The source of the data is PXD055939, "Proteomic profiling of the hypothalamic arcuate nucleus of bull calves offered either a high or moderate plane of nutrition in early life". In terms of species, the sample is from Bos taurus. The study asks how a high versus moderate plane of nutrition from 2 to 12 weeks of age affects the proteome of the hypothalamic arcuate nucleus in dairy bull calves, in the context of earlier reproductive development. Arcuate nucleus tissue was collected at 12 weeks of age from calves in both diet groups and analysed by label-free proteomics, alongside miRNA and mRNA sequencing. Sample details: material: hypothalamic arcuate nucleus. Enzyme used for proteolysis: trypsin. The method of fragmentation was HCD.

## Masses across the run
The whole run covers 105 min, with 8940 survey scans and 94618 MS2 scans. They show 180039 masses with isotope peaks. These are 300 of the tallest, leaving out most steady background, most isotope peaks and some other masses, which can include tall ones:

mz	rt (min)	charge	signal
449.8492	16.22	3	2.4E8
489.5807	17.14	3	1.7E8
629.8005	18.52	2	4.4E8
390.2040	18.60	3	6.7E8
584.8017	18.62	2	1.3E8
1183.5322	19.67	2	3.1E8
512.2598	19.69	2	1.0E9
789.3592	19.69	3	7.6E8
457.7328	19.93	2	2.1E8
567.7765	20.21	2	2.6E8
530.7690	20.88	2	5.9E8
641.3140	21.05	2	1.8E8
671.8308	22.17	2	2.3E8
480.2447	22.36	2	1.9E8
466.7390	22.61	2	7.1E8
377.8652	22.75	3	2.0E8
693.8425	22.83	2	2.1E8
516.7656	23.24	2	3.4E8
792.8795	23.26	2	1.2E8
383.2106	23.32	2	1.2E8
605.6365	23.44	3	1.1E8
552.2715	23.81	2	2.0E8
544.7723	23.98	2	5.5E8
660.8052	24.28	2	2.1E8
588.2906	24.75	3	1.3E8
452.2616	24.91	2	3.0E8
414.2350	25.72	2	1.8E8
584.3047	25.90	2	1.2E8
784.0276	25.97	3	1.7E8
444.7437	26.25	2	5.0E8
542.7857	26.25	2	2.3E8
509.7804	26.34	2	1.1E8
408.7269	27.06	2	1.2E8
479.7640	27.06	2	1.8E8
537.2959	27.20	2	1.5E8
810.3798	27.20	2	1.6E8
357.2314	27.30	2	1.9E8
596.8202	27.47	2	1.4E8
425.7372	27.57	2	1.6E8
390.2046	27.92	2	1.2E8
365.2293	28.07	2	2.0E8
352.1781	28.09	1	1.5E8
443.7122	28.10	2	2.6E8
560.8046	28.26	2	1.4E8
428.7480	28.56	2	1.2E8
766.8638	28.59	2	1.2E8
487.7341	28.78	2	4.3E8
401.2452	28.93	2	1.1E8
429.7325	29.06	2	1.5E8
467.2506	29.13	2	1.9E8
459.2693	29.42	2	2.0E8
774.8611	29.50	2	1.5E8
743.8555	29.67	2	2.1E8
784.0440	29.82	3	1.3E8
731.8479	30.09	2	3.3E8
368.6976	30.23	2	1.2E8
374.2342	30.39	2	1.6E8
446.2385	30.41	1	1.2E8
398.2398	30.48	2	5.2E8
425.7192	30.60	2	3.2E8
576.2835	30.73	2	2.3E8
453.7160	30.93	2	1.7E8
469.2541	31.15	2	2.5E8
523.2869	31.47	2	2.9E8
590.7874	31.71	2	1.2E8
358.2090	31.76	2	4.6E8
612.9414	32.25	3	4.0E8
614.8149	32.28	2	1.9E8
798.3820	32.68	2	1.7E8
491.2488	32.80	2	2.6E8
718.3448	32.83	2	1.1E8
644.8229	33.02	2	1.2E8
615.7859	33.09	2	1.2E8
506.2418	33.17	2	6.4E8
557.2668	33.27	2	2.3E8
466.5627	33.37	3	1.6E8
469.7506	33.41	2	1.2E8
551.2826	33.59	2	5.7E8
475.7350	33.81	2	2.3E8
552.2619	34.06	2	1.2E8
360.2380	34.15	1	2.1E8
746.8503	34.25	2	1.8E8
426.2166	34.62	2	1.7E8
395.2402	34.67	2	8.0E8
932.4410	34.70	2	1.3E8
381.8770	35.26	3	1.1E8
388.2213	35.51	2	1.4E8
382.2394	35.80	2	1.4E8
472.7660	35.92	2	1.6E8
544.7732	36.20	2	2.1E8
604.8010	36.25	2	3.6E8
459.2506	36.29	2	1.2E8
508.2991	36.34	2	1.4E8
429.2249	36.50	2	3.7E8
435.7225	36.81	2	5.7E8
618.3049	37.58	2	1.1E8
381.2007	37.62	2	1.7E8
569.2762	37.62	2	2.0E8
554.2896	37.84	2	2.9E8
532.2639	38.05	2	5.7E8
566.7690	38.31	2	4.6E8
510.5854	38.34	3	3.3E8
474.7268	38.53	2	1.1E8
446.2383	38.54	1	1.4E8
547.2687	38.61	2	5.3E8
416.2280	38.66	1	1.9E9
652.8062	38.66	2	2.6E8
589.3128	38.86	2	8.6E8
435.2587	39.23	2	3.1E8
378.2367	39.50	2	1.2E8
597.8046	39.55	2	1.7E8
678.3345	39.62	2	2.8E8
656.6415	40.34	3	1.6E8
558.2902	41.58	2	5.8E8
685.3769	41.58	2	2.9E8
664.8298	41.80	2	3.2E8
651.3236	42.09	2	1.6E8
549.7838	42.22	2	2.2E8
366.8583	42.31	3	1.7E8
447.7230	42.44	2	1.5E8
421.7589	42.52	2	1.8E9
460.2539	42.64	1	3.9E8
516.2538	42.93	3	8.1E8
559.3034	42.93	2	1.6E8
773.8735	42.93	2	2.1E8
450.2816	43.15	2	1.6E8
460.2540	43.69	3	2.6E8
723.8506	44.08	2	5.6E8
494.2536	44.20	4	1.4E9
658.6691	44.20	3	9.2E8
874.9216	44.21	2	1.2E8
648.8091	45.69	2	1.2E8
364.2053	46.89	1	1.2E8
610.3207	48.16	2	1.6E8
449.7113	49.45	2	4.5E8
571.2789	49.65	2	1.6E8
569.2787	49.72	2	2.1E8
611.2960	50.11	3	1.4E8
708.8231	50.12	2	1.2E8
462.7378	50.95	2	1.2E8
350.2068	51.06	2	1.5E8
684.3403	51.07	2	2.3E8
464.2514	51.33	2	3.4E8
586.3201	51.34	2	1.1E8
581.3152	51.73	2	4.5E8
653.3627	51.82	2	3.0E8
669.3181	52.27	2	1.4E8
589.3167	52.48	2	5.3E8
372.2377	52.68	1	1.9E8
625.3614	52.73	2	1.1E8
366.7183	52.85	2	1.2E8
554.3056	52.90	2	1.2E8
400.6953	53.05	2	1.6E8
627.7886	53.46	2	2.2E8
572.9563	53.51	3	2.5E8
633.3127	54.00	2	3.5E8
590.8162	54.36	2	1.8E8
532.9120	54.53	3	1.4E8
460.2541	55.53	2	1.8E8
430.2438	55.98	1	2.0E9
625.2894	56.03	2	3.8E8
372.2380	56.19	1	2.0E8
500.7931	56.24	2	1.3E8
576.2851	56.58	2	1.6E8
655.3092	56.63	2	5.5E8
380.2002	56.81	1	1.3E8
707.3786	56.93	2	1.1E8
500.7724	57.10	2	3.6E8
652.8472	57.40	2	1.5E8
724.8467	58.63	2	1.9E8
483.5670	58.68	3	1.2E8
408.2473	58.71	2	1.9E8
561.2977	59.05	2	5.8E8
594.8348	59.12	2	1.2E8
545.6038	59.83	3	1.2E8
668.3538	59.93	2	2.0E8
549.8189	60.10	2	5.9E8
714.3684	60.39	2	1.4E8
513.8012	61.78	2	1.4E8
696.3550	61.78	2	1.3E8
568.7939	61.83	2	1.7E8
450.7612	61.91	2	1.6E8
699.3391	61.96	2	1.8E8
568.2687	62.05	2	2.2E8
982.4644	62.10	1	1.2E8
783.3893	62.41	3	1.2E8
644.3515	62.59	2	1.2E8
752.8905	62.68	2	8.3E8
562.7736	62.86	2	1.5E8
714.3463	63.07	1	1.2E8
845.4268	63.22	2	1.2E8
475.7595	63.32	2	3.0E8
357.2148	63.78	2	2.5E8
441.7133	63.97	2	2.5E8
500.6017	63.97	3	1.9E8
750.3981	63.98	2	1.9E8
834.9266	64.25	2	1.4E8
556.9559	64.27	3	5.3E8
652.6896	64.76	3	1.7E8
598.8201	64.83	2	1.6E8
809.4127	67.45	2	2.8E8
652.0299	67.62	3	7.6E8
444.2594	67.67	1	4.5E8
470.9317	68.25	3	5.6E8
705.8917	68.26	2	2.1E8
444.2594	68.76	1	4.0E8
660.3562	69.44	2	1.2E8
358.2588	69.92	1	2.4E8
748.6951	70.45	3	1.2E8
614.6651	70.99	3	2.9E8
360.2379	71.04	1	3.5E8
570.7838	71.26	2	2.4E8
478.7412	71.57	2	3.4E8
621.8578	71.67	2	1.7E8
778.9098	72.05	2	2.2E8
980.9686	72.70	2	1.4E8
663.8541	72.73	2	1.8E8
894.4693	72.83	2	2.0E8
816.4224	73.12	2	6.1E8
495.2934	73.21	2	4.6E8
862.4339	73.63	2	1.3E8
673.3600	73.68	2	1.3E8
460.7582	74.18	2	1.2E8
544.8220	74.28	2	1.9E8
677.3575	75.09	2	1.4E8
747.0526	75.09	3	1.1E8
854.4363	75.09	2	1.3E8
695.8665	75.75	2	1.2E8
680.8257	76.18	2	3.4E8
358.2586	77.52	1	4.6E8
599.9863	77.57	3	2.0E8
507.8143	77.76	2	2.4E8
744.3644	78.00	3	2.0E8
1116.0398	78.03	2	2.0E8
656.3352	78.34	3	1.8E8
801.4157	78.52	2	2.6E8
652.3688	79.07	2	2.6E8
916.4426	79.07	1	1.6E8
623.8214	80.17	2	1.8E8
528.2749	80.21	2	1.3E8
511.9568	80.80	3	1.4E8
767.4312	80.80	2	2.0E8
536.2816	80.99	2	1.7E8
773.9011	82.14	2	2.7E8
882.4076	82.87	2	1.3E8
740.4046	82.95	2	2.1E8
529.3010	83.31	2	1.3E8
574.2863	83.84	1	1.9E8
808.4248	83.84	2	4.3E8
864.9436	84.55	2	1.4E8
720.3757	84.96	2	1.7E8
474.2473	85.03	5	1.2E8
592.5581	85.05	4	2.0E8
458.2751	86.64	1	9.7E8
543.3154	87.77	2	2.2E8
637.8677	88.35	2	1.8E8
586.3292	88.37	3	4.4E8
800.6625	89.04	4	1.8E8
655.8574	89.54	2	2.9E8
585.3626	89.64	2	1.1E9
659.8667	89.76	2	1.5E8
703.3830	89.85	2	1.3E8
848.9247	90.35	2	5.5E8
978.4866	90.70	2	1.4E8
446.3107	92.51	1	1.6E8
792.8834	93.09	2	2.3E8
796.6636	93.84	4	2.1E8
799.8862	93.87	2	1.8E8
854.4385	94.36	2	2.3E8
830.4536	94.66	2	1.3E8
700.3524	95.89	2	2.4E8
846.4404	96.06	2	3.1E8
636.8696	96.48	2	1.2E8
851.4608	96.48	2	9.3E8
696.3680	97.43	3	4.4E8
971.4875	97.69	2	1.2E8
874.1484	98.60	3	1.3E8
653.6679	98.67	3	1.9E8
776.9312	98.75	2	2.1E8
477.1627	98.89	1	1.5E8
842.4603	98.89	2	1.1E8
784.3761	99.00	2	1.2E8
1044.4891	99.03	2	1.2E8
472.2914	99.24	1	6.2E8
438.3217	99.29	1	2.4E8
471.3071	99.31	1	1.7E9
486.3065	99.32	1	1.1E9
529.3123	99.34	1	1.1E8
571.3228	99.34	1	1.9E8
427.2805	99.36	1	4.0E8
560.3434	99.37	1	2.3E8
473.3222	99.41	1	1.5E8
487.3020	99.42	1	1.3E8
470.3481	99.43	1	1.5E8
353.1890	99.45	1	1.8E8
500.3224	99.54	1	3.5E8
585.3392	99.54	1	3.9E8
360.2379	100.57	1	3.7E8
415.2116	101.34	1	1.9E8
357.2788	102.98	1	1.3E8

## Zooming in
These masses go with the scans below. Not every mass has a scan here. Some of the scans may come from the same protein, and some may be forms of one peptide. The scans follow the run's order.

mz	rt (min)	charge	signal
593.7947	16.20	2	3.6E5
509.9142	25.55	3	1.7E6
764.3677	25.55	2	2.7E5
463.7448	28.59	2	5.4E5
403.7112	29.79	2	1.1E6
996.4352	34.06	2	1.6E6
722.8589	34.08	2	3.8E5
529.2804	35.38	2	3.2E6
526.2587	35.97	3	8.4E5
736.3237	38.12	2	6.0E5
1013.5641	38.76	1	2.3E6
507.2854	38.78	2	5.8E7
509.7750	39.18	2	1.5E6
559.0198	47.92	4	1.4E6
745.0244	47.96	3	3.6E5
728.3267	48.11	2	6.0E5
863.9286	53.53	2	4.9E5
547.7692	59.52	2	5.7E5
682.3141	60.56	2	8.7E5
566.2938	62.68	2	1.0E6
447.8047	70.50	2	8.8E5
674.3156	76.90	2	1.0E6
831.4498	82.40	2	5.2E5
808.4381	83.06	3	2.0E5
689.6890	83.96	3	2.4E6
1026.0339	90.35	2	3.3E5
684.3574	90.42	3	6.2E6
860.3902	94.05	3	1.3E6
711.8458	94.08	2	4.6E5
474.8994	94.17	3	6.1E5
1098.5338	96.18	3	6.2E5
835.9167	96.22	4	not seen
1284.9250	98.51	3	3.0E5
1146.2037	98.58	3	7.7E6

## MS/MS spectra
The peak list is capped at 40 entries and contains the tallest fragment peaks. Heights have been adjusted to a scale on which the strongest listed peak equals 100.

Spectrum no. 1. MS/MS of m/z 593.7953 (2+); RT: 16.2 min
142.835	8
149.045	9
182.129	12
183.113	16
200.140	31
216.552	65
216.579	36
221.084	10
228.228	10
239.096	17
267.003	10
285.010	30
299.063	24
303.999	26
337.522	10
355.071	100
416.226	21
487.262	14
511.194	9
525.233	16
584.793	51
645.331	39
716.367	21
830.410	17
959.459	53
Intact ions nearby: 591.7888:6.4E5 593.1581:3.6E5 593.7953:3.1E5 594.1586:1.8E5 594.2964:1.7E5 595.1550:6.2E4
Best hit: QVENAGTAGPSR
Reliability: 0.99
Other candidates: n/a
From: Septin 9 (SEPTIN9, A0A3Q1MB56)
Identified fragments: 416.226: y4, 487.262: y5, 645.331: y7, 716.367: y8, 830.410: y9, 959.459: y10, 525.233: b5-NH3, 200.140: a2, 584.793: p-H2O^2+

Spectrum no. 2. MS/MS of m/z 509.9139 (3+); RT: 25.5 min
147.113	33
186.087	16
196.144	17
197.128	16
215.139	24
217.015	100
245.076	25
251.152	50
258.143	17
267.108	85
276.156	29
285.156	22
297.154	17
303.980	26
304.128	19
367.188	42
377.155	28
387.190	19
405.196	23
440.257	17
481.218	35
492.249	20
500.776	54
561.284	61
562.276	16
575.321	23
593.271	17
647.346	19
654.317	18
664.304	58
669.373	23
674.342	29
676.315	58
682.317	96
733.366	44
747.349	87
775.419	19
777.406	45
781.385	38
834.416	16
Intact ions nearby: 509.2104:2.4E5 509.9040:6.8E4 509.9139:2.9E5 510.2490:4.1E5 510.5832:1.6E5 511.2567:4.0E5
Best hit: LHEGSSAVAN[+0.9840]GVEEK
Reliability: 0.98
Other candidates: n/a
From: Septin 9 (SEPTIN9, A0A3Q1MB56)
Identified fragments: 147.113: y1, 276.156: y2, 405.196: y3, 561.284: y5, 676.315: y6, 747.349: y7, 251.152: b2, 682.317: b7, 781.385: b8, 562.276: b12^2+, 258.143: y2-H2O, 387.190: y3-H2O, 593.271: b6-H2O, 664.304: b7-H2O, 834.416: b9-H2O, 654.317: a7, 267.108: internal HE

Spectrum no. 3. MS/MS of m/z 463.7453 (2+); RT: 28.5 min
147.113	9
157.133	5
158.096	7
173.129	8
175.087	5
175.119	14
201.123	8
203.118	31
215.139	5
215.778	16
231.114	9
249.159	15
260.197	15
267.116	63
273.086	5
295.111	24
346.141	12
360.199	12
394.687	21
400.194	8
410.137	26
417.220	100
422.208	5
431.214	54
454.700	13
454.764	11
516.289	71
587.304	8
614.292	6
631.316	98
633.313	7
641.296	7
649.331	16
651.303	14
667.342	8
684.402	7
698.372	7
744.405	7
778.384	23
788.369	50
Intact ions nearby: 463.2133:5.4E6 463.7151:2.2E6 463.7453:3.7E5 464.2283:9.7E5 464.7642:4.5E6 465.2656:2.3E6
Best hit: VETYSSLK
Reliability: 0.90
Other candidates: n/a
From: Zinc finger C3HC-type containing 1 (ZC3HC1, Q3SZH2)
Identified fragments: 147.113: y1, 260.197: y2, 698.372: y6, 201.123: a2
Looks chimeric with: M[+15.9949]FDVGGQR (2+), giving 175.119: y1, 295.111: b2, 360.199: y3, 410.137: b3, 417.220: y4, 516.289: y5, 631.316: y6, 778.384: y7

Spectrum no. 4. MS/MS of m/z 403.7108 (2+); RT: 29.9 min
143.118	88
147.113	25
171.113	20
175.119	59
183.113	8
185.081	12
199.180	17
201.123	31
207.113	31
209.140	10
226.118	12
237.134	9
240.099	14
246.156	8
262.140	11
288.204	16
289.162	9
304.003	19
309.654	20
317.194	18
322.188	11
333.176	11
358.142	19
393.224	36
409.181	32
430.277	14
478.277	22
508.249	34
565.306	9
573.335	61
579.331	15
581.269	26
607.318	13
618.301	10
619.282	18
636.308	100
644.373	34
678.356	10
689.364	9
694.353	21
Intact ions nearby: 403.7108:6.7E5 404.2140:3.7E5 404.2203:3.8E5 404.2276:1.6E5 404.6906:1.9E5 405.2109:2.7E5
Best hit: AVQDAFR
Reliability: 0.99
Other candidates: n/a
From: Dipeptidyl peptidase 2 (DPP7, A6QNX2)
Identified fragments: 175.119: y1, 322.188: y2, 393.224: y3, 508.249: y4, 636.308: y5, 171.113: b2, 618.301: y5-H2O, 619.282: y5-NH3, 309.654: y5-H2O^2+, 143.118: a2

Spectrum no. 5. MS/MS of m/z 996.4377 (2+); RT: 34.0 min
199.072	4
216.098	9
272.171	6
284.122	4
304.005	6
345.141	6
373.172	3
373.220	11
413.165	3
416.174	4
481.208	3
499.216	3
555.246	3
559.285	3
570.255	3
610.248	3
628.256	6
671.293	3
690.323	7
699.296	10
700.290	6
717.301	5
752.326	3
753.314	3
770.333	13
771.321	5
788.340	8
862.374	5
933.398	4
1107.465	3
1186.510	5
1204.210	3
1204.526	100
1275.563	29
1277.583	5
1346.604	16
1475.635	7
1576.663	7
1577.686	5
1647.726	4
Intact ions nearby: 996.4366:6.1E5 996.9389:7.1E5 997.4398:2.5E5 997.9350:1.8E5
Best hit: SQEATEAAPSSAGDMADTPR
Reliability: 0.99
Other candidates: n/a
From: Septin 9 (SEPTIN9, A0A3Q1MB56)
Identified fragments: 272.171: y2, 373.220: y3, 559.285: y5, 690.323: y6, 862.374: y8, 933.398: y9, 1107.465: y11, 1204.526: y12, 1275.563: y13, 1346.604: y14, 1475.635: y15, 1576.663: y16, 1647.726: y17, 216.098: b2, 345.141: b3, 416.174: b4, 717.301: b7, 788.340: b8, 1186.510: y12-H2O, 199.072: b2-NH3, 499.216: b5-H2O, 628.256: b6-H2O, 699.296: b7-H2O, 700.290: b7-NH3, 770.333: b8-H2O, 771.321: b8-NH3, 373.172: internal ATEA

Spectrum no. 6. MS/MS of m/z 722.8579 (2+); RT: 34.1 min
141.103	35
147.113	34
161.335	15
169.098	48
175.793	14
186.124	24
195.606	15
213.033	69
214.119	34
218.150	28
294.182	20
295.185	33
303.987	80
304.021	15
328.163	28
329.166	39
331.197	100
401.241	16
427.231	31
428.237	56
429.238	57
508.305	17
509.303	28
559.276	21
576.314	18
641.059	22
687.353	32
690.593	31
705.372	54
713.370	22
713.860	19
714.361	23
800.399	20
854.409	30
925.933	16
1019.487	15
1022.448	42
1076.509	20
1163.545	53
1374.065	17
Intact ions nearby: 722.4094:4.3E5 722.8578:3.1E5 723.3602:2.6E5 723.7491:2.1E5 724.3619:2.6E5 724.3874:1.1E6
Best hit: APLSSEQC[+57.0215]LQPSK
Reliability: 0.99
Other candidates: n/a
From: Semaphorin-4A (SEMA4A, Q5EA85)
Identified fragments: 147.113: y1, 331.197: y3, 1076.509: y9, 1163.545: y10, 687.353: y12^2+, 169.098: b2, 714.361: y6-H2O, 141.103: a2, 713.860: p-H2O^2+

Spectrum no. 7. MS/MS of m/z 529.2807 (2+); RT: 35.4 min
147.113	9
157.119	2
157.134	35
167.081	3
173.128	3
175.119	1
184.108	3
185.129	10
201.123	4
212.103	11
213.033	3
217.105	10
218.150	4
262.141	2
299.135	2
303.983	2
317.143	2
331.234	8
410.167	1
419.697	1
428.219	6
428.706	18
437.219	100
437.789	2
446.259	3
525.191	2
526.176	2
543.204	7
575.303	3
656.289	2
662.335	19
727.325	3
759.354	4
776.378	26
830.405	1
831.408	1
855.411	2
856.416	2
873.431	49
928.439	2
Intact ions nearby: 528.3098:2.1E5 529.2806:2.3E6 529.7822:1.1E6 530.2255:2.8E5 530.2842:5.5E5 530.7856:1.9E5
Best hit: ALPNSEDLAK
Reliability: 0.99
Other candidates: n/a
From: Dynamin-like GTPase OPA1, mitochondrial (OPA1, A0A3Q1LJL3)
Identified fragments: 147.113: y1, 218.150: y2, 331.234: y3, 446.259: y4, 575.303: y5, 662.335: y6, 776.378: y7, 873.431: y8, 437.219: y8^2+, 185.129: b2, 727.325: b7, 201.123: y2-NH3, 759.354: y7-NH3, 428.706: y8-NH3^2+, 157.134: a2, 184.108: internal PN-CO, 212.103: internal PN, 299.135: internal PNS, 543.204: internal PNSED, 656.289: internal PNSEDL

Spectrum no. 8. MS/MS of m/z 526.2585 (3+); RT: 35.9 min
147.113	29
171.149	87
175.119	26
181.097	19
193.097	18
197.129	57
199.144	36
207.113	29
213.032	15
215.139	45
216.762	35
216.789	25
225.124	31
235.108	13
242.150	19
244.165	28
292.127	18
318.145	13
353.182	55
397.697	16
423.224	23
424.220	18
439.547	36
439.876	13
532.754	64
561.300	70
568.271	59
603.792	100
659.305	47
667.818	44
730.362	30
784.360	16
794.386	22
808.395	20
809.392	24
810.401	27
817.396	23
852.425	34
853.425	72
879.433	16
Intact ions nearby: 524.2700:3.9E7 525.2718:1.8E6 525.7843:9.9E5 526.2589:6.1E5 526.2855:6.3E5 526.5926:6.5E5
Best hit: ELQAAGRSPEDFEK
Reliability: 0.90
Other candidates: n/a
From: Glucose-6-phosphate isomerase (GPI, Q3ZBD7)
Identified fragments: 147.113: y1, 423.224: y3, 532.754: y9^2+, 568.271: y10^2+, 603.792: y11^2+, 667.818: y12^2+, 659.305: y12-NH3^2+, 225.124: b2-H2O, 353.182: b3-H2O, 424.220: b4-H2O, 215.139: a2

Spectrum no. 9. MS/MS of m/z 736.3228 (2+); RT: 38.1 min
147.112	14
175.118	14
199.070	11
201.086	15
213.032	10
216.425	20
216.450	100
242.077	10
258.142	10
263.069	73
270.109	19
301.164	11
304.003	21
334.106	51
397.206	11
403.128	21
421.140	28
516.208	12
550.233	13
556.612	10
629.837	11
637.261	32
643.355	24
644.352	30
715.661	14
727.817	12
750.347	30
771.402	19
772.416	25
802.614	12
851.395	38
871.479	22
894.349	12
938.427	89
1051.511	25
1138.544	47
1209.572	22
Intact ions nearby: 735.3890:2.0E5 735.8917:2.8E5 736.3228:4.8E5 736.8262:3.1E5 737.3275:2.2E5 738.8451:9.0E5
Best hit: M[+15.9949]DASLSTLSNC[+57.0215]EK
Reliability: 0.99
Other candidates: n/a
From: Dynein axonemal light chain 1 (DNAL1, Q2KID4)
Identified fragments: 147.112: y1, 550.233: y4, 637.261: y5, 750.347: y6, 851.395: y7, 938.427: y8, 1051.511: y9, 1138.544: y10, 1209.572: y11, 263.069: b2, 334.106: b3, 421.140: b4, 258.142: y2-H2O, 199.070: b2-CH4SO, 270.109: b3-CH4SO, 403.128: b4-H2O, 516.208: b5-H2O, 727.817: p-NH3^2+

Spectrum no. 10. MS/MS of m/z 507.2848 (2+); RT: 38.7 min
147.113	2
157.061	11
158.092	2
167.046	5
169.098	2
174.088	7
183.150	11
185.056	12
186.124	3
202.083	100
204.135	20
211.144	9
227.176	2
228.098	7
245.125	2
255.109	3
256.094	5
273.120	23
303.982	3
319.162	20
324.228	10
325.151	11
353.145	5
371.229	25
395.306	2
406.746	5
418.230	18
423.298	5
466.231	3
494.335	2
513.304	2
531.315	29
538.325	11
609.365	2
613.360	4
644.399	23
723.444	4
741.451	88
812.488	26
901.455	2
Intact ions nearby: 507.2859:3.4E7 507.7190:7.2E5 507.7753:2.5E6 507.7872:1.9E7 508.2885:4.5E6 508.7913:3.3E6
Best hit: SNAPILVDGK
Reliability: 0.99
Other candidates: n/a
From: Glucose-6-phosphate isomerase (GPI, Q3ZBD7)
Identified fragments: 147.113: y1, 204.135: y2, 319.162: y3, 418.230: y4, 531.315: y5, 644.399: y6, 741.451: y7, 371.229: y7^2+, 812.488: y8, 406.746: y8^2+, 202.083: b2, 273.120: b3, 186.124: y2-H2O, 513.304: y5-H2O, 723.444: y7-H2O, 185.056: b2-NH3, 255.109: b3-H2O, 256.094: b3-NH3, 353.145: b4-NH3, 466.231: b5-NH3, 174.088: a2, 245.125: a3, 169.098: internal AP, 183.150: internal PI-CO, 211.144: internal PI, 227.176: internal IL, 324.228: internal PIL, 423.298: internal PILV, 538.325: internal PILVD

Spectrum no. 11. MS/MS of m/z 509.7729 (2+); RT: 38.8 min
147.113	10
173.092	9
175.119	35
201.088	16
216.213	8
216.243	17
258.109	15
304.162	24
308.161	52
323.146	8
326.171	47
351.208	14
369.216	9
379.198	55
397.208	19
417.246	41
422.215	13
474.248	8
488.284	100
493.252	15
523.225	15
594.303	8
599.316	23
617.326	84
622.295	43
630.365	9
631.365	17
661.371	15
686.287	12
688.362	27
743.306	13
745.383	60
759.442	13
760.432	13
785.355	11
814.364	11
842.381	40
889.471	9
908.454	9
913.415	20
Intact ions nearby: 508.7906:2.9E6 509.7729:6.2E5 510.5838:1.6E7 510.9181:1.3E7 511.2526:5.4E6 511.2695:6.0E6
Best hit: not identified
A peptide near this m/z would explain some peaks: VGGHAAEYGAEALER (3+), giving 175.119: y1, 304.162: y2, 417.246: y3, 422.215: b5, 488.284: y4, 493.252: b6, 617.326: y5, 622.295: b7, 688.362: y6, 745.383: y7, 785.355: b8, 842.381: b9, 913.415: b10

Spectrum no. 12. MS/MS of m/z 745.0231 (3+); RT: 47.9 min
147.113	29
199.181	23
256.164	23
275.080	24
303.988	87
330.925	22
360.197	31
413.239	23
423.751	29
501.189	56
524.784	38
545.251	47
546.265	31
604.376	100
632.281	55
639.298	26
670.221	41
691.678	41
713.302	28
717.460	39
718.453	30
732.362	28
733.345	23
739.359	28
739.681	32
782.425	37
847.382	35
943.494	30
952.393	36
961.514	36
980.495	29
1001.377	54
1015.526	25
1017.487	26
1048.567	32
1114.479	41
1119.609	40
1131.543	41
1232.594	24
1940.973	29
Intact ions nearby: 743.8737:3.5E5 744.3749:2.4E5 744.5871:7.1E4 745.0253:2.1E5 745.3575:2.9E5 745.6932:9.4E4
Best hit: C[+57.0215]NEEHPAYLASDEITTVRK
Reliability: 0.99
Other candidates: n/a
From: Dynamin-like GTPase OPA1, mitochondrial (OPA1, A0A3Q1LJL3)
Identified fragments: 147.113: y1, 604.376: y5, 717.460: y6, 423.751: y7^2+, 961.514: y8, 1048.567: y9, 524.784: y9^2+, 1119.609: y10, 782.425: y14^2+, 691.678: y18^3+, 275.080: b2, 670.221: b5, 1001.377: b8, 501.189: b8^2+, 1114.479: b9, 1940.973: y17-H2O, 739.359: p-NH3^3+

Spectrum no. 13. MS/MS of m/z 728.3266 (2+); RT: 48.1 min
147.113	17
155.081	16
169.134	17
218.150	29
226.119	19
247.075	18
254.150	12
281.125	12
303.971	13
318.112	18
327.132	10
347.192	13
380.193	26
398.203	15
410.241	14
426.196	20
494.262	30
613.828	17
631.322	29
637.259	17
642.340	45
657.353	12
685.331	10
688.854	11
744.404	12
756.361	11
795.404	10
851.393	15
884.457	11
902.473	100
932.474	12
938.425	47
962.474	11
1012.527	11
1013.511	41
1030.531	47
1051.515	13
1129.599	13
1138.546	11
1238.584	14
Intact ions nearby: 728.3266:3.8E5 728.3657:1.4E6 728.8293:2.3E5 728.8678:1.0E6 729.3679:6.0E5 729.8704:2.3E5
Compared with scan 9, the neutral mass is about 15.99 Da lighter. Shared peaks include scan 9's y1, y5, y7, y8, y9 and y10. Shifted by that mass: that scan's b2 to 247.075, b3 to 318.112.
Best hit: MDASLSTLSNC[+57.0215]EK
Reliability: 0.99
Other candidates: n/a
From: Dynein axonemal light chain 1 (DNAL1, Q2KID4)
Identified fragments: 147.113: y1, 637.259: y5, 851.393: y7, 426.196: y7^2+, 938.425: y8, 1051.515: y9, 1138.546: y10, 247.075: b2, 318.112: b3

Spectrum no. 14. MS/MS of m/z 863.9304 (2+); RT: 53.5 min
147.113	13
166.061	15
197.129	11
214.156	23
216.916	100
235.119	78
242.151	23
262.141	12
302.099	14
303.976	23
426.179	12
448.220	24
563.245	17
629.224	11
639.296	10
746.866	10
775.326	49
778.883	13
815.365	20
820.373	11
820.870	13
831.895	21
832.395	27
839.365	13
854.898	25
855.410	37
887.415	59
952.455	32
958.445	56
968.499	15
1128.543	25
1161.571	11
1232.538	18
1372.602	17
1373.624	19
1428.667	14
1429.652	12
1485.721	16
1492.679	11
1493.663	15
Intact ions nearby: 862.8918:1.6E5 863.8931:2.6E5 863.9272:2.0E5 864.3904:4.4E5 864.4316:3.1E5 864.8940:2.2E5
Best hit: QLIDEGIAPEEGGAEAK
Reliability: 0.90
Other candidates: n/a
From: Zinc finger C3HC-type containing 1 (ZC3HC1, Q3SZH2)
Identified fragments: 147.113: y1, 887.415: y9, 958.445: y10, 1128.543: y12, 1372.602: y14, 1485.721: y15, 242.151: b2, 639.296: b6-NH3, 1492.679: b15-NH3, 214.156: a2, 855.410: p-NH3^2+, 302.099: internal DEG

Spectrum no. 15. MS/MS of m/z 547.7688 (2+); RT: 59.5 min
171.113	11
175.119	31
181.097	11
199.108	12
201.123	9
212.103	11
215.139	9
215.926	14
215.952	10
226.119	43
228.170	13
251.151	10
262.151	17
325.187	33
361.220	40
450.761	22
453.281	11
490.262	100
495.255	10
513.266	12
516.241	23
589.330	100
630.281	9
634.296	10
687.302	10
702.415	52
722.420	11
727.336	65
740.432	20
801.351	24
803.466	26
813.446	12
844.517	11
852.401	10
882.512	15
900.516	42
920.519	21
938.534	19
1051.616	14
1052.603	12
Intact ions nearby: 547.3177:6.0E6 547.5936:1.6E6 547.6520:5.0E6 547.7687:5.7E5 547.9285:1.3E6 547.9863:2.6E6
Best hit: ELAFQEAMR
Reliability: 0.90
Other candidates: n/a
From: Ethanolamine-phosphate cytidylyltransferase (PCYT2, Q5EA75)
Identified fragments: 175.119: y1, 634.296: y5, 852.401: y7, 215.139: a2

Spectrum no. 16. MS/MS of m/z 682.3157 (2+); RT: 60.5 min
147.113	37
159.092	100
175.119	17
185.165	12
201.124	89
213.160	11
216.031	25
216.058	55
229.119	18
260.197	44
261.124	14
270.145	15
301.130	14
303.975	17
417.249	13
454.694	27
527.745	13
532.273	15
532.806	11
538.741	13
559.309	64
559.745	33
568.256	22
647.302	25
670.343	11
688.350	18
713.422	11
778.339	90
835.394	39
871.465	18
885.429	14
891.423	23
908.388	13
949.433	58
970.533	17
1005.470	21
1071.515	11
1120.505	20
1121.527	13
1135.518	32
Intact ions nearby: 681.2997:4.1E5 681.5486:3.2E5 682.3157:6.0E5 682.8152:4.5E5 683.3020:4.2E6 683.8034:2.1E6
Best hit: DIWNM[+15.9949]EPSDIK
Reliability: 0.99
Other candidates: n/a
From: Glycogen phosphorylase, liver form (PYGL, Q0VCM4)
Identified fragments: 147.113: y1, 260.197: y2, 559.309: y5, 688.350: y6, 835.394: y7, 949.433: y8, 1135.518: y9, 568.256: y9^2+, 229.119: b2, 670.343: y6-H2O, 885.429: y8-CH4SO, 1071.515: y9-CH4SO, 559.745: y9-NH3^2+, 201.124: a2, 301.130: internal WN, 159.092: imm(W)
Looks chimeric with: GSTDNLMDDIER (2+), giving 175.119: y1, 417.249: y3, 532.273: y4, 647.302: y5, 778.339: y6, 891.423: y7, 1005.470: y8

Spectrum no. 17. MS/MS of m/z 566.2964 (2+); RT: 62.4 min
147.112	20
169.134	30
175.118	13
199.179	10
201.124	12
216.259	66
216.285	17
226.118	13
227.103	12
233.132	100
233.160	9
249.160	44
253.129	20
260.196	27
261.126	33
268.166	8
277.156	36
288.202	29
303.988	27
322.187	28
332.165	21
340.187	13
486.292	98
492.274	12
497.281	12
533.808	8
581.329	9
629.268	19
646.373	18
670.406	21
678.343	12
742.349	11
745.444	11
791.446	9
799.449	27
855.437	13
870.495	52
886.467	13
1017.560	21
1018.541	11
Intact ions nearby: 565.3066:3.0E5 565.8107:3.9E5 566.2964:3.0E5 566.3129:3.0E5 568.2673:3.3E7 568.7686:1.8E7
Best hit: LYLLTQM[+15.9949]PH
Reliability: 0.90
Other candidates: n/a
From: TRPM8 channel-associated factor 1 (TCAF1, A5PJN5)
Identified fragments: 253.129: y2, 629.268: y5, 742.349: y6, 855.437: y7, 277.156: b2, 249.160: a2
Looks chimeric with: M[+15.9949]IAEAIPELK (2+), giving 147.112: y1, 260.196: y2, 261.126: b2, 332.165: b3, 486.292: y4, 670.406: y6, 799.449: y7, 870.495: y8

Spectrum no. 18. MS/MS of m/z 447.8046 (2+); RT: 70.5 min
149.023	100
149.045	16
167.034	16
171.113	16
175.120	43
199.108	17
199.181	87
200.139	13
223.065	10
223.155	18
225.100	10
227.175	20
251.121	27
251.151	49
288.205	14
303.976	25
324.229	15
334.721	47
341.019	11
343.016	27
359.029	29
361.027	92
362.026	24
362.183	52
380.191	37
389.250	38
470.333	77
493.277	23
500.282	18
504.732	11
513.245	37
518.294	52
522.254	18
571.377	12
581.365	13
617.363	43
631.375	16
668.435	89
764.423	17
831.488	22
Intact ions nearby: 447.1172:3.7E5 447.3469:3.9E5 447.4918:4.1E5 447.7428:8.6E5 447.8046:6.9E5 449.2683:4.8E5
Best hit: LLPTPILK
Reliability: 0.90
Other candidates: n/a
From: Semaphorin-4A (SEMA4A, Q5EA85)
Identified fragments: 470.333: y4, 571.377: y5, 668.435: y6, 334.721: y6^2+, 227.175: b2, 324.229: b3, 199.181: a2
Looks chimeric with: HLEINPDHSIIETLR (4+), giving 175.120: y1, 251.151: b2, 288.205: y2, 380.191: b3, 389.250: y3, 493.277: b4, 518.294: y4, 631.375: y5, 831.488: y7

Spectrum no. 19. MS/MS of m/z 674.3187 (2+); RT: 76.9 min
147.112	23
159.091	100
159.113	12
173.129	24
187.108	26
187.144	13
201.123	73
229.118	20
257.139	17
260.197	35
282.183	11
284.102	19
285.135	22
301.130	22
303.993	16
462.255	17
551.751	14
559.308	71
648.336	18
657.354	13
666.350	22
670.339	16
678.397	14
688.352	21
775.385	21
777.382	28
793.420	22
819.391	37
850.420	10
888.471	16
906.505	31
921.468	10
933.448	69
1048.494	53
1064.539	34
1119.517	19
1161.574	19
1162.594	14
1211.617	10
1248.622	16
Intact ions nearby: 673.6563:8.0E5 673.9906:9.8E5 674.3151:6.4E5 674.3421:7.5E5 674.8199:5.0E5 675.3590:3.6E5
Relative to scan 16, this peptide measures about 15.99 Da lighter. Recurring here: scan 16's b2, y1, y2, y5 and y6. Shifted by that mass: scan 16's y7 to 819.391, y9 to 1119.517.
Best hit: DIWNMEPSDIK
Reliability: 0.99
Other candidates: n/a
From: Glycogen phosphorylase, liver form (PYGL, Q0VCM4)
Identified fragments: 147.112: y1, 260.197: y2, 462.255: y4, 559.308: y5, 688.352: y6, 819.391: y7, 1119.517: y9, 229.118: b2, 670.339: y6-H2O, 551.751: y9-NH3^2+, 201.123: a2, 301.130: internal WN, 159.091: imm(W)

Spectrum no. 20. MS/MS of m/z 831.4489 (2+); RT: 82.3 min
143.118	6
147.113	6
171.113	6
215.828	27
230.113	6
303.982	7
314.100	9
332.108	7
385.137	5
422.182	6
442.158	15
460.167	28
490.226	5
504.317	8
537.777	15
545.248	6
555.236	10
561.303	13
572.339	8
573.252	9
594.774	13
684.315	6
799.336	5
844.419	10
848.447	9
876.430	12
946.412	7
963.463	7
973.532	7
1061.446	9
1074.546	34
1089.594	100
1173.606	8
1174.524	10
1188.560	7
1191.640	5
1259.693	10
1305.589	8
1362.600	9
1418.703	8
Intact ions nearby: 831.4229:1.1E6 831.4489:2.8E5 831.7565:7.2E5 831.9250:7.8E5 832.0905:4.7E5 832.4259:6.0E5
Best hit: EWFLLSAKDPSAVAK
Reliability: 0.60
Other candidates: n/a
From: Glucose-6-phosphate isomerase (GPI, Q3ZBD7), if the peptide is right
Identified fragments: 147.113: y1, 572.339: y6, 973.532: y10
Looks chimeric with: AVQGMLDFDYVC[+57.0215]SR (2+), giving 171.113: b2, 422.182: y3, 684.315: y5, 799.336: y6, 946.412: y7, 1174.524: y9

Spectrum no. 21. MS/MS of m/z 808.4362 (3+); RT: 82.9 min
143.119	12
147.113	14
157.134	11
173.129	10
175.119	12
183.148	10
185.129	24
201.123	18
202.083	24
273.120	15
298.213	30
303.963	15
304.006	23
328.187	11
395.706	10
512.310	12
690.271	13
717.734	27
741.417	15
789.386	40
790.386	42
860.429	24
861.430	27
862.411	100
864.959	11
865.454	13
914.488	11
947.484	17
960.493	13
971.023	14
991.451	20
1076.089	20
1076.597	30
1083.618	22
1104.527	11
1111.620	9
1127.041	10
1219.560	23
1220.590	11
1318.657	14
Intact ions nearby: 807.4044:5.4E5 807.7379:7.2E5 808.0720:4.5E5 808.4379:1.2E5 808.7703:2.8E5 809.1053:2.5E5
Against scan 10, this peptide measures about 1409.73 Da heavier. Recurring here: scan 10's b2, b3 and y1. Moved by the same mass, divided by the ion's charge: scan 10's y7^2+ to 1076.089 (y19^2+ here), y8^2+ to 1111.620 (y20^2+ here).
Best hit: SNAPILVDGKDVMPEVNRVLEK
Reliability: 0.90
Other candidates: n/a
From: Glucose-6-phosphate isomerase (GPI, Q3ZBD7)
Identified fragments: 147.113: y1, 1083.618: y9, 864.959: y15^2+, 914.488: y16^2+, 971.023: y17^2+, 1076.089: y19^2+, 717.734: y19^3+, 1111.620: y20^2+, 202.083: b2, 273.120: b3, 741.417: y6-NH3, 865.454: y15^2+ isotope, 1076.597: y19^2+ isotope

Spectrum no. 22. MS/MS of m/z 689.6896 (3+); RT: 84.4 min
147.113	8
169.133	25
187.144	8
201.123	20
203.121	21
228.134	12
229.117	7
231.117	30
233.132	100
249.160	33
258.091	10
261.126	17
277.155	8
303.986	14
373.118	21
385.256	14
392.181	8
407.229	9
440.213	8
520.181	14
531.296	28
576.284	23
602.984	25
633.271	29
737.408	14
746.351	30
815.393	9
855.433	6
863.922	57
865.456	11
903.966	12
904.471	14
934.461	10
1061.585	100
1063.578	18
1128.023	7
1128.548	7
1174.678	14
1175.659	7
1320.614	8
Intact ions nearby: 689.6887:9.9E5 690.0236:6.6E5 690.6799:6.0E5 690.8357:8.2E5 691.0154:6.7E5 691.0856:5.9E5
Best hit: M[+15.9949]IPC[+57.0215]DFLIPVQSQHPIR
Reliability: 0.90
Other candidates: n/a
From: Glucose-6-phosphate isomerase (GPI, Q3ZBD7)
Identified fragments: 385.256: y3, 737.408: y6, 865.456: y7, 1061.585: y9, 531.296: y9^2+, 1174.678: y10, 855.433: y14^2+, 903.966: y15^2+, 602.984: y15^3+, 261.126: b2, 233.132: a2, 373.118: internal PC[+57.0215]D, 633.271: internal PC[+57.0215]DFL, 746.351: internal PC[+57.0215]DFLI, 904.471: y15^2+ isotope

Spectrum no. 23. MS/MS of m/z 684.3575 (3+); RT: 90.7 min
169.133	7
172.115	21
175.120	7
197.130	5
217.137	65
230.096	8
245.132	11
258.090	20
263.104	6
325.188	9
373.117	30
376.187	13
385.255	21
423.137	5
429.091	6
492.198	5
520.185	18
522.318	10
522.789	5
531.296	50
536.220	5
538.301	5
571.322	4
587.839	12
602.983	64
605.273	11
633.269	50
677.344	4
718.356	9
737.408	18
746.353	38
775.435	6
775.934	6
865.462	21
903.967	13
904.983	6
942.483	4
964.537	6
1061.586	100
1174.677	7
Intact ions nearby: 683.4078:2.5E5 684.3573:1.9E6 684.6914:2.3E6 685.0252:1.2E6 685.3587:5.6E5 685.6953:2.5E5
Compared with scan 22, the neutral mass is about 16.00 Da lighter. Shared peaks include that scan's y3, y6, y7, y9, y9^2+, y10, y15^2+ and y15^3+. Moved by the same mass: scan 22's b2 to 245.132.
Best hit: MIPC[+57.0215]DFLIPVQSQHPIR
Reliability: 0.99
Other candidates: n/a
From: Glucose-6-phosphate isomerase (GPI, Q3ZBD7)
Identified fragments: 175.120: y1, 385.255: y3, 522.318: y4, 737.408: y6, 865.462: y7, 964.537: y8, 1061.586: y9, 531.296: y9^2+, 1174.677: y10, 587.839: y10^2+, 775.435: y13^2+, 903.967: y15^2+, 602.983: y15^3+, 245.132: b2, 522.789: y9-NH3^2+, 217.137: a2, 169.133: internal PV-CO, 197.130: internal PV, 230.096: internal PC[+57.0215]-CO, 258.090: internal PC[+57.0215], 263.104: internal DF, 325.188: internal PVQ, 373.117: internal PC[+57.0215]D, 376.187: internal DFL, 423.137: internal C[+57.0215]DF, 520.185: internal PC[+57.0215]DF, 536.220: internal C[+57.0215]DFL, 633.269: internal PC[+57.0215]DFL, 746.353: internal PC[+57.0215]DFLI, 775.934: y13^2+ isotope

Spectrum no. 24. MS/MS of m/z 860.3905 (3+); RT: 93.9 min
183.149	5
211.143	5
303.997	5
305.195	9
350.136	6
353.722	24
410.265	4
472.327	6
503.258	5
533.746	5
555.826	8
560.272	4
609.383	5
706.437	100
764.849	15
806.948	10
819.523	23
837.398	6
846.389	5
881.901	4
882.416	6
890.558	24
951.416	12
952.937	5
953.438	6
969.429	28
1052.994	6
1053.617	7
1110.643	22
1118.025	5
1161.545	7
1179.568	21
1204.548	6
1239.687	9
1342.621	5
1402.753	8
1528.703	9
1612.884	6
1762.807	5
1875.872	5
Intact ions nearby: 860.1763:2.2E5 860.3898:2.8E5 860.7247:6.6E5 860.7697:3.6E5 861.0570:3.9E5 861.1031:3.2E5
Best hit: GNSSESIEAIRDYEEEFFQNSK
Reliability: 0.60
Other candidates: n/a
From: Dynamin-like GTPase OPA1, mitochondrial (OPA1, A0A3Q1LJL3), if the peptide is right
Identified fragments: 952.937: y15^2+, 1052.994: y17^2+, 1204.548: y20^2+, 882.416: y7-NH3, 953.438: y15^2+ isotope

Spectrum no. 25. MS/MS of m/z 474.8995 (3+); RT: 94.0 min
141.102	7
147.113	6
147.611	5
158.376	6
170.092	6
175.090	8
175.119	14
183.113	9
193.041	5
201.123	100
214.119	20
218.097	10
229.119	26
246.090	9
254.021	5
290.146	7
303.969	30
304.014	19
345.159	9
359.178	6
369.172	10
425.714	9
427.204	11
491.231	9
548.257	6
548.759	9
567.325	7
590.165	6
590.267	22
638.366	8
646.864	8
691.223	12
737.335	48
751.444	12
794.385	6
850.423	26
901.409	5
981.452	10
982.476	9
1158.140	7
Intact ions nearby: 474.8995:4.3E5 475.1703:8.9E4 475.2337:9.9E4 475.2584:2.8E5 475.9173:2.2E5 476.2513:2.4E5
Best hit: DLVNMLFYHDR
Reliability: 0.99
Other candidates: n/a
From: Glycogen phosphorylase, liver form (PYGL, Q0VCM4)
Identified fragments: 175.119: y1, 290.146: y2, 427.204: y3, 590.267: y4, 737.335: y5, 369.172: y5^2+, 850.423: y6, 425.714: y6^2+, 981.452: y7, 491.231: y7^2+, 548.257: y8^2+, 229.119: b2, 201.123: a2, 214.119: internal VN, 218.097: internal NM-CO, 246.090: internal NM, 345.159: internal VNM

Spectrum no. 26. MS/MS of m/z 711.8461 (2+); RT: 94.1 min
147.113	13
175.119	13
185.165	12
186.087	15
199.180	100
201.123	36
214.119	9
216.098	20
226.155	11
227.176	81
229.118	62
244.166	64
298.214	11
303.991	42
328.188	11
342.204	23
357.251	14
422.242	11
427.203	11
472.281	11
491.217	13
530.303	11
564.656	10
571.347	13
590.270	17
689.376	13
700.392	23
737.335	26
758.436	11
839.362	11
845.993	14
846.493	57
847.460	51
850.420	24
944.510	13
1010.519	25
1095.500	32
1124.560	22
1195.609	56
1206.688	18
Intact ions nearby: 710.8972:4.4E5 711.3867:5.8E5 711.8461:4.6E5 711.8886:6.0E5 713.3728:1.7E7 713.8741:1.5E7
The same neutral mass as scan 25, in a different charge state and at about the same time. Recurring here: that scan's b2, y1, y3, y4, y5 and y6.
Best hit: DLVNMLFYHDR
Reliability: 0.99
Other candidates: n/a
From: Glycogen phosphorylase, liver form (PYGL, Q0VCM4)
Identified fragments: 175.119: y1, 427.203: y3, 590.270: y4, 737.335: y5, 850.420: y6, 1095.500: y8, 229.118: b2, 328.188: b3, 201.123: a2
Looks chimeric with: LLANYFEVDIPK (2+), giving 147.113: y1, 227.176: b2, 244.166: y2, 298.214: b3, 357.251: y3, 571.347: y5, 700.392: y6, 847.460: y7, 1010.519: y8, 1124.560: y9

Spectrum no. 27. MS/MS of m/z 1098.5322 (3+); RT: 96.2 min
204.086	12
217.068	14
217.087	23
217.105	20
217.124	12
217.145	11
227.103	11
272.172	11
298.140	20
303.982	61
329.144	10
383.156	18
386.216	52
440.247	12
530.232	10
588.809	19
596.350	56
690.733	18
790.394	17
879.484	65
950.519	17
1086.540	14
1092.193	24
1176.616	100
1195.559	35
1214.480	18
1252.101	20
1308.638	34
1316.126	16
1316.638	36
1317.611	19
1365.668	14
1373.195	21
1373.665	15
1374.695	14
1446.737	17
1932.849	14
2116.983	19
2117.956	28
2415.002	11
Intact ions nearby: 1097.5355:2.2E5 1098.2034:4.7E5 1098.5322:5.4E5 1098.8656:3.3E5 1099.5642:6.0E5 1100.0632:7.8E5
Best hit: FAEDTLLLPREDGESEEGQPEAPWPLPGGR at M+1
Reliability: 0.90
Other candidates: n/a
From: Protein scribble homolog (SCRIB, A0A3Q1LUY1)
Identified fragments: 386.216: y4, 596.350: y6, 879.484: y8, 440.247: y8^2+, 950.519: y9, 1176.616: y11, 588.809: y11^2+, 1195.559: y22^2+, 1252.101: y23^2+, 1308.638: y24^2+, 790.394: b7, 2116.983: b19, 1092.193: p-H2O^3+, 227.103: internal PE, 298.140: internal PEA

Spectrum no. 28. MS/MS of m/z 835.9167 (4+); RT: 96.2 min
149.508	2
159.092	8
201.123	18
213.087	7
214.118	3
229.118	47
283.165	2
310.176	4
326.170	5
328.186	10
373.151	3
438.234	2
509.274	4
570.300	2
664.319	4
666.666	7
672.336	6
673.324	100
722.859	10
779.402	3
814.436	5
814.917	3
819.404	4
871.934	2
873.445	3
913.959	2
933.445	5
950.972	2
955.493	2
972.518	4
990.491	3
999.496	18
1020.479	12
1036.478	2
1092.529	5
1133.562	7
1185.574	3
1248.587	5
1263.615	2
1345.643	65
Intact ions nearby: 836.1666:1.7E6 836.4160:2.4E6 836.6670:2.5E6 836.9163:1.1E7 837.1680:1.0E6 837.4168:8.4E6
Best hit: VNYQTGPIVWGEPGTNGQHAFYQLIHQGTK
Reliability: 0.60
Other candidates: n/a
From: Glucose-6-phosphate isomerase (GPI, Q3ZBD7), if the peptide is right
Identified fragments: 570.300: y5, 814.436: y14^2+, 214.118: b2, 873.445: b8, 972.518: b9, 990.491: y18-NH3^2+, 955.493: b9-NH3, 159.092: imm(W)
Looks chimeric with: DLVPDLSNFYAQYK (2+), giving 229.118: b2, 310.176: y2, 328.186: b3, 438.234: y3, 509.274: y4, 672.336: y5, 819.404: y6, 933.445: y7, 1020.479: y8, 1133.562: y9, 1248.587: y10, 1345.643: y11

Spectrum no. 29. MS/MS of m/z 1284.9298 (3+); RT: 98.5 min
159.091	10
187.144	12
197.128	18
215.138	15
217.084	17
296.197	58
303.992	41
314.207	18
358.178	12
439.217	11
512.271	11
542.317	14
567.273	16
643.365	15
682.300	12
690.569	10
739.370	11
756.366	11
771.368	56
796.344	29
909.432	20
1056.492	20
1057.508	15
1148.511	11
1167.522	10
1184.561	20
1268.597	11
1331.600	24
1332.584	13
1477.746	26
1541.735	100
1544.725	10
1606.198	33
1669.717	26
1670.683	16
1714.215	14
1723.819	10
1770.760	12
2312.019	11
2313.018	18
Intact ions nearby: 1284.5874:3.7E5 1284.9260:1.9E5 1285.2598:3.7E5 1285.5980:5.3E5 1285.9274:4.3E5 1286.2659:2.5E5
Best hit: LTVIDTPGFGDHINNENC[+57.0215]WQPIM[+15.9949]QFINDQYEK
Reliability: 0.90
Other candidates: n/a
From: Septin 9 (SEPTIN9, A0A3Q1MB56)
Identified fragments: 439.217: y3, 567.273: y4, 682.300: y5, 796.344: y6, 909.432: y7, 1056.492: y8, 1184.561: y9, 1331.600: y10, 1541.735: y12, 771.368: y12^2+, 215.138: b2, 314.207: b3, 542.317: b5, 643.365: b6, 1723.819: b16, 2312.019: b20, 1167.522: y9-NH3, 739.370: y12-CH4SO^2+, 197.128: b2-H2O, 296.197: b3-H2O, 187.144: a2, 358.178: internal PIM[+15.9949], 159.091: imm(W), 2313.018: b20 isotope

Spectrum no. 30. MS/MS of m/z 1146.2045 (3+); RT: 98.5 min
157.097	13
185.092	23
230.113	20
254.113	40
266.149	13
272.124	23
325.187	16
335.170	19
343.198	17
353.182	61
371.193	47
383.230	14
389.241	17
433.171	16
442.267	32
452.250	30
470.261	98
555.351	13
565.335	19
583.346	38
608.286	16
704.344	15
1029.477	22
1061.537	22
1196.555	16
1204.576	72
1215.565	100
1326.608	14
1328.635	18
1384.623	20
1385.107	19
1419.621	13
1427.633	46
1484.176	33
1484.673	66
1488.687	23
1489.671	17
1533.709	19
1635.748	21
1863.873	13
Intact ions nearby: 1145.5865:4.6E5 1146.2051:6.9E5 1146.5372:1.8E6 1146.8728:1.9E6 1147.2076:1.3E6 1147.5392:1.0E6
Best hit: SPSVVISDDEPGYDLNLFC[+57.0215]IPNHYAEDLEK
Reliability: 0.90
Other candidates: n/a
From: Hypoxanthine-guanine phosphoribosyltransferase (HPRT1, Q3SZ18)
Identified fragments: 389.241: y3, 704.344: y6, 1215.565: y10, 608.286: y10^2+, 1488.687: y12, 1635.748: y13, 1204.576: y20^2+, 1326.608: y22^2+, 1427.633: y24^2+, 1484.176: y25^2+, 1533.709: y26^2+, 185.092: b2, 272.124: b3, 371.193: b4, 470.261: b5, 583.346: b6, 1029.477: b10, 254.113: b3-H2O, 353.182: b4-H2O, 452.250: b5-H2O, 565.335: b6-H2O, 157.097: a2, 343.198: a4, 442.267: a5, 555.351: a6, 325.187: internal IPN, 383.230: internal PSVV, 433.171: internal PGYD, 1484.673: y25^2+ isotope

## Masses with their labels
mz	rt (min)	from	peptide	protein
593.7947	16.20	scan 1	QVENAGTAGPSR	SEPTIN9
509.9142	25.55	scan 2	LHEGSSAVAN[+0.9840]GVEEK	SEPTIN9
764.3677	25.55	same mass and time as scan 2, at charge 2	LHEGSSAVAN[+0.9840]GVEEK	SEPTIN9
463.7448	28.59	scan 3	VETYSSLK	ZC3HC1
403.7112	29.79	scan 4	AVQDAFR	DPP7
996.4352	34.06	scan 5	SQEATEAAPSSAGDMADTPR	SEPTIN9
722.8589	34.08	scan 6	APLSSEQC[+57.0215]LQPSK	SEMA4A
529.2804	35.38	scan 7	ALPNSEDLAK	OPA1
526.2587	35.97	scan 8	ELQAAGRSPEDFEK	GPI
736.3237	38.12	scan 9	M[+15.9949]DASLSTLSNC[+57.0215]EK	DNAL1
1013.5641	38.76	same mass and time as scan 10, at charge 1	SNAPILVDGK	GPI
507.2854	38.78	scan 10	SNAPILVDGK	GPI
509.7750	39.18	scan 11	unlabelled	-
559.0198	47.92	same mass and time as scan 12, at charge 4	C[+57.0215]NEEHPAYLASDEITTVRK	OPA1
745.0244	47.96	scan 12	C[+57.0215]NEEHPAYLASDEITTVRK	OPA1
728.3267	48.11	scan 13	MDASLSTLSNC[+57.0215]EK	DNAL1
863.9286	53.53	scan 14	QLIDEGIAPEEGGAEAK	ZC3HC1
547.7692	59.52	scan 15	ELAFQEAMR	PCYT2
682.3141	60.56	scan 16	DIWNM[+15.9949]EPSDIK	PYGL
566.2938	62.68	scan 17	LYLLTQM[+15.9949]PH	TCAF1
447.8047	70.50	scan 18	LLPTPILK	SEMA4A
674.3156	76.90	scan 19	DIWNMEPSDIK	PYGL
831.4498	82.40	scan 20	EWFLLSAKDPSAVAK (uncertain)	GPI, if the peptide is right
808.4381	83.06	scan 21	SNAPILVDGKDVMPEVNRVLEK	GPI
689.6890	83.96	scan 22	M[+15.9949]IPC[+57.0215]DFLIPVQSQHPIR	GPI
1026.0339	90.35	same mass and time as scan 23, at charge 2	MIPC[+57.0215]DFLIPVQSQHPIR	GPI
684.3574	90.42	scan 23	MIPC[+57.0215]DFLIPVQSQHPIR	GPI
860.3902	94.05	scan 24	GNSSESIEAIRDYEEEFFQNSK (uncertain)	OPA1, if the peptide is right
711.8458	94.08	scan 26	DLVNMLFYHDR	PYGL
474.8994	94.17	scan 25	DLVNMLFYHDR	PYGL
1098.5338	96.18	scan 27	FAEDTLLLPREDGESEEGQPEAPWPLPGGR at M+1	SCRIB
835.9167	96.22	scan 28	VNYQTGPIVWGEPGTNGQHAFYQLIHQGTK (uncertain)	GPI, if the peptide is right
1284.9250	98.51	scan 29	LTVIDTPGFGDHINNENC[+57.0215]WQPIM[+15.9949]QFINDQYEK	SEPTIN9
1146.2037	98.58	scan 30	SPSVVISDDEPGYDLNLFC[+57.0215]IPNHYAEDLEK	HPRT1

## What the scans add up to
- Scans 1, 2, 5 and 29: 4 peptides of Septin 9 (SEPTIN9, A0A3Q1MB56). These scans cover residues 117-128, 237-256, 357-388 and 564-578 of its 585 residues.
- Scans 3 and 14: 2 peptides of Zinc finger C3HC-type containing 1 (ZC3HC1, Q3SZH2). These scans cover residues 34-50 and 82-89 of its 502 residues.
- Scans 6 and 18: 2 peptides of Semaphorin-4A (SEMA4A, Q5EA85). These scans cover residues 526-533 and 729-741 of its 762 residues.
- Scans 7 and 12: 2 peptides of Dynamin-like GTPase OPA1, mitochondrial (OPA1, A0A3Q1LJL3). These scans cover residues 155-164 and 872-890 of its 1031 residues. Scan 24 may belong here too.
- Scans 8, 10, 21, 22 and 23: 4 peptides of Glucose-6-phosphate isomerase (GPI, Q3ZBD7). These scans cover residues 107-128, 401-417 and 448-461 of its 557 residues. Scans 20 and 28 may belong here too.
- Scans 16, 19, 25 and 26: 2 peptides of Glycogen phosphorylase, liver form (PYGL, Q0VCM4). These scans cover residues 761-771 and 824-834 of its 851 residues.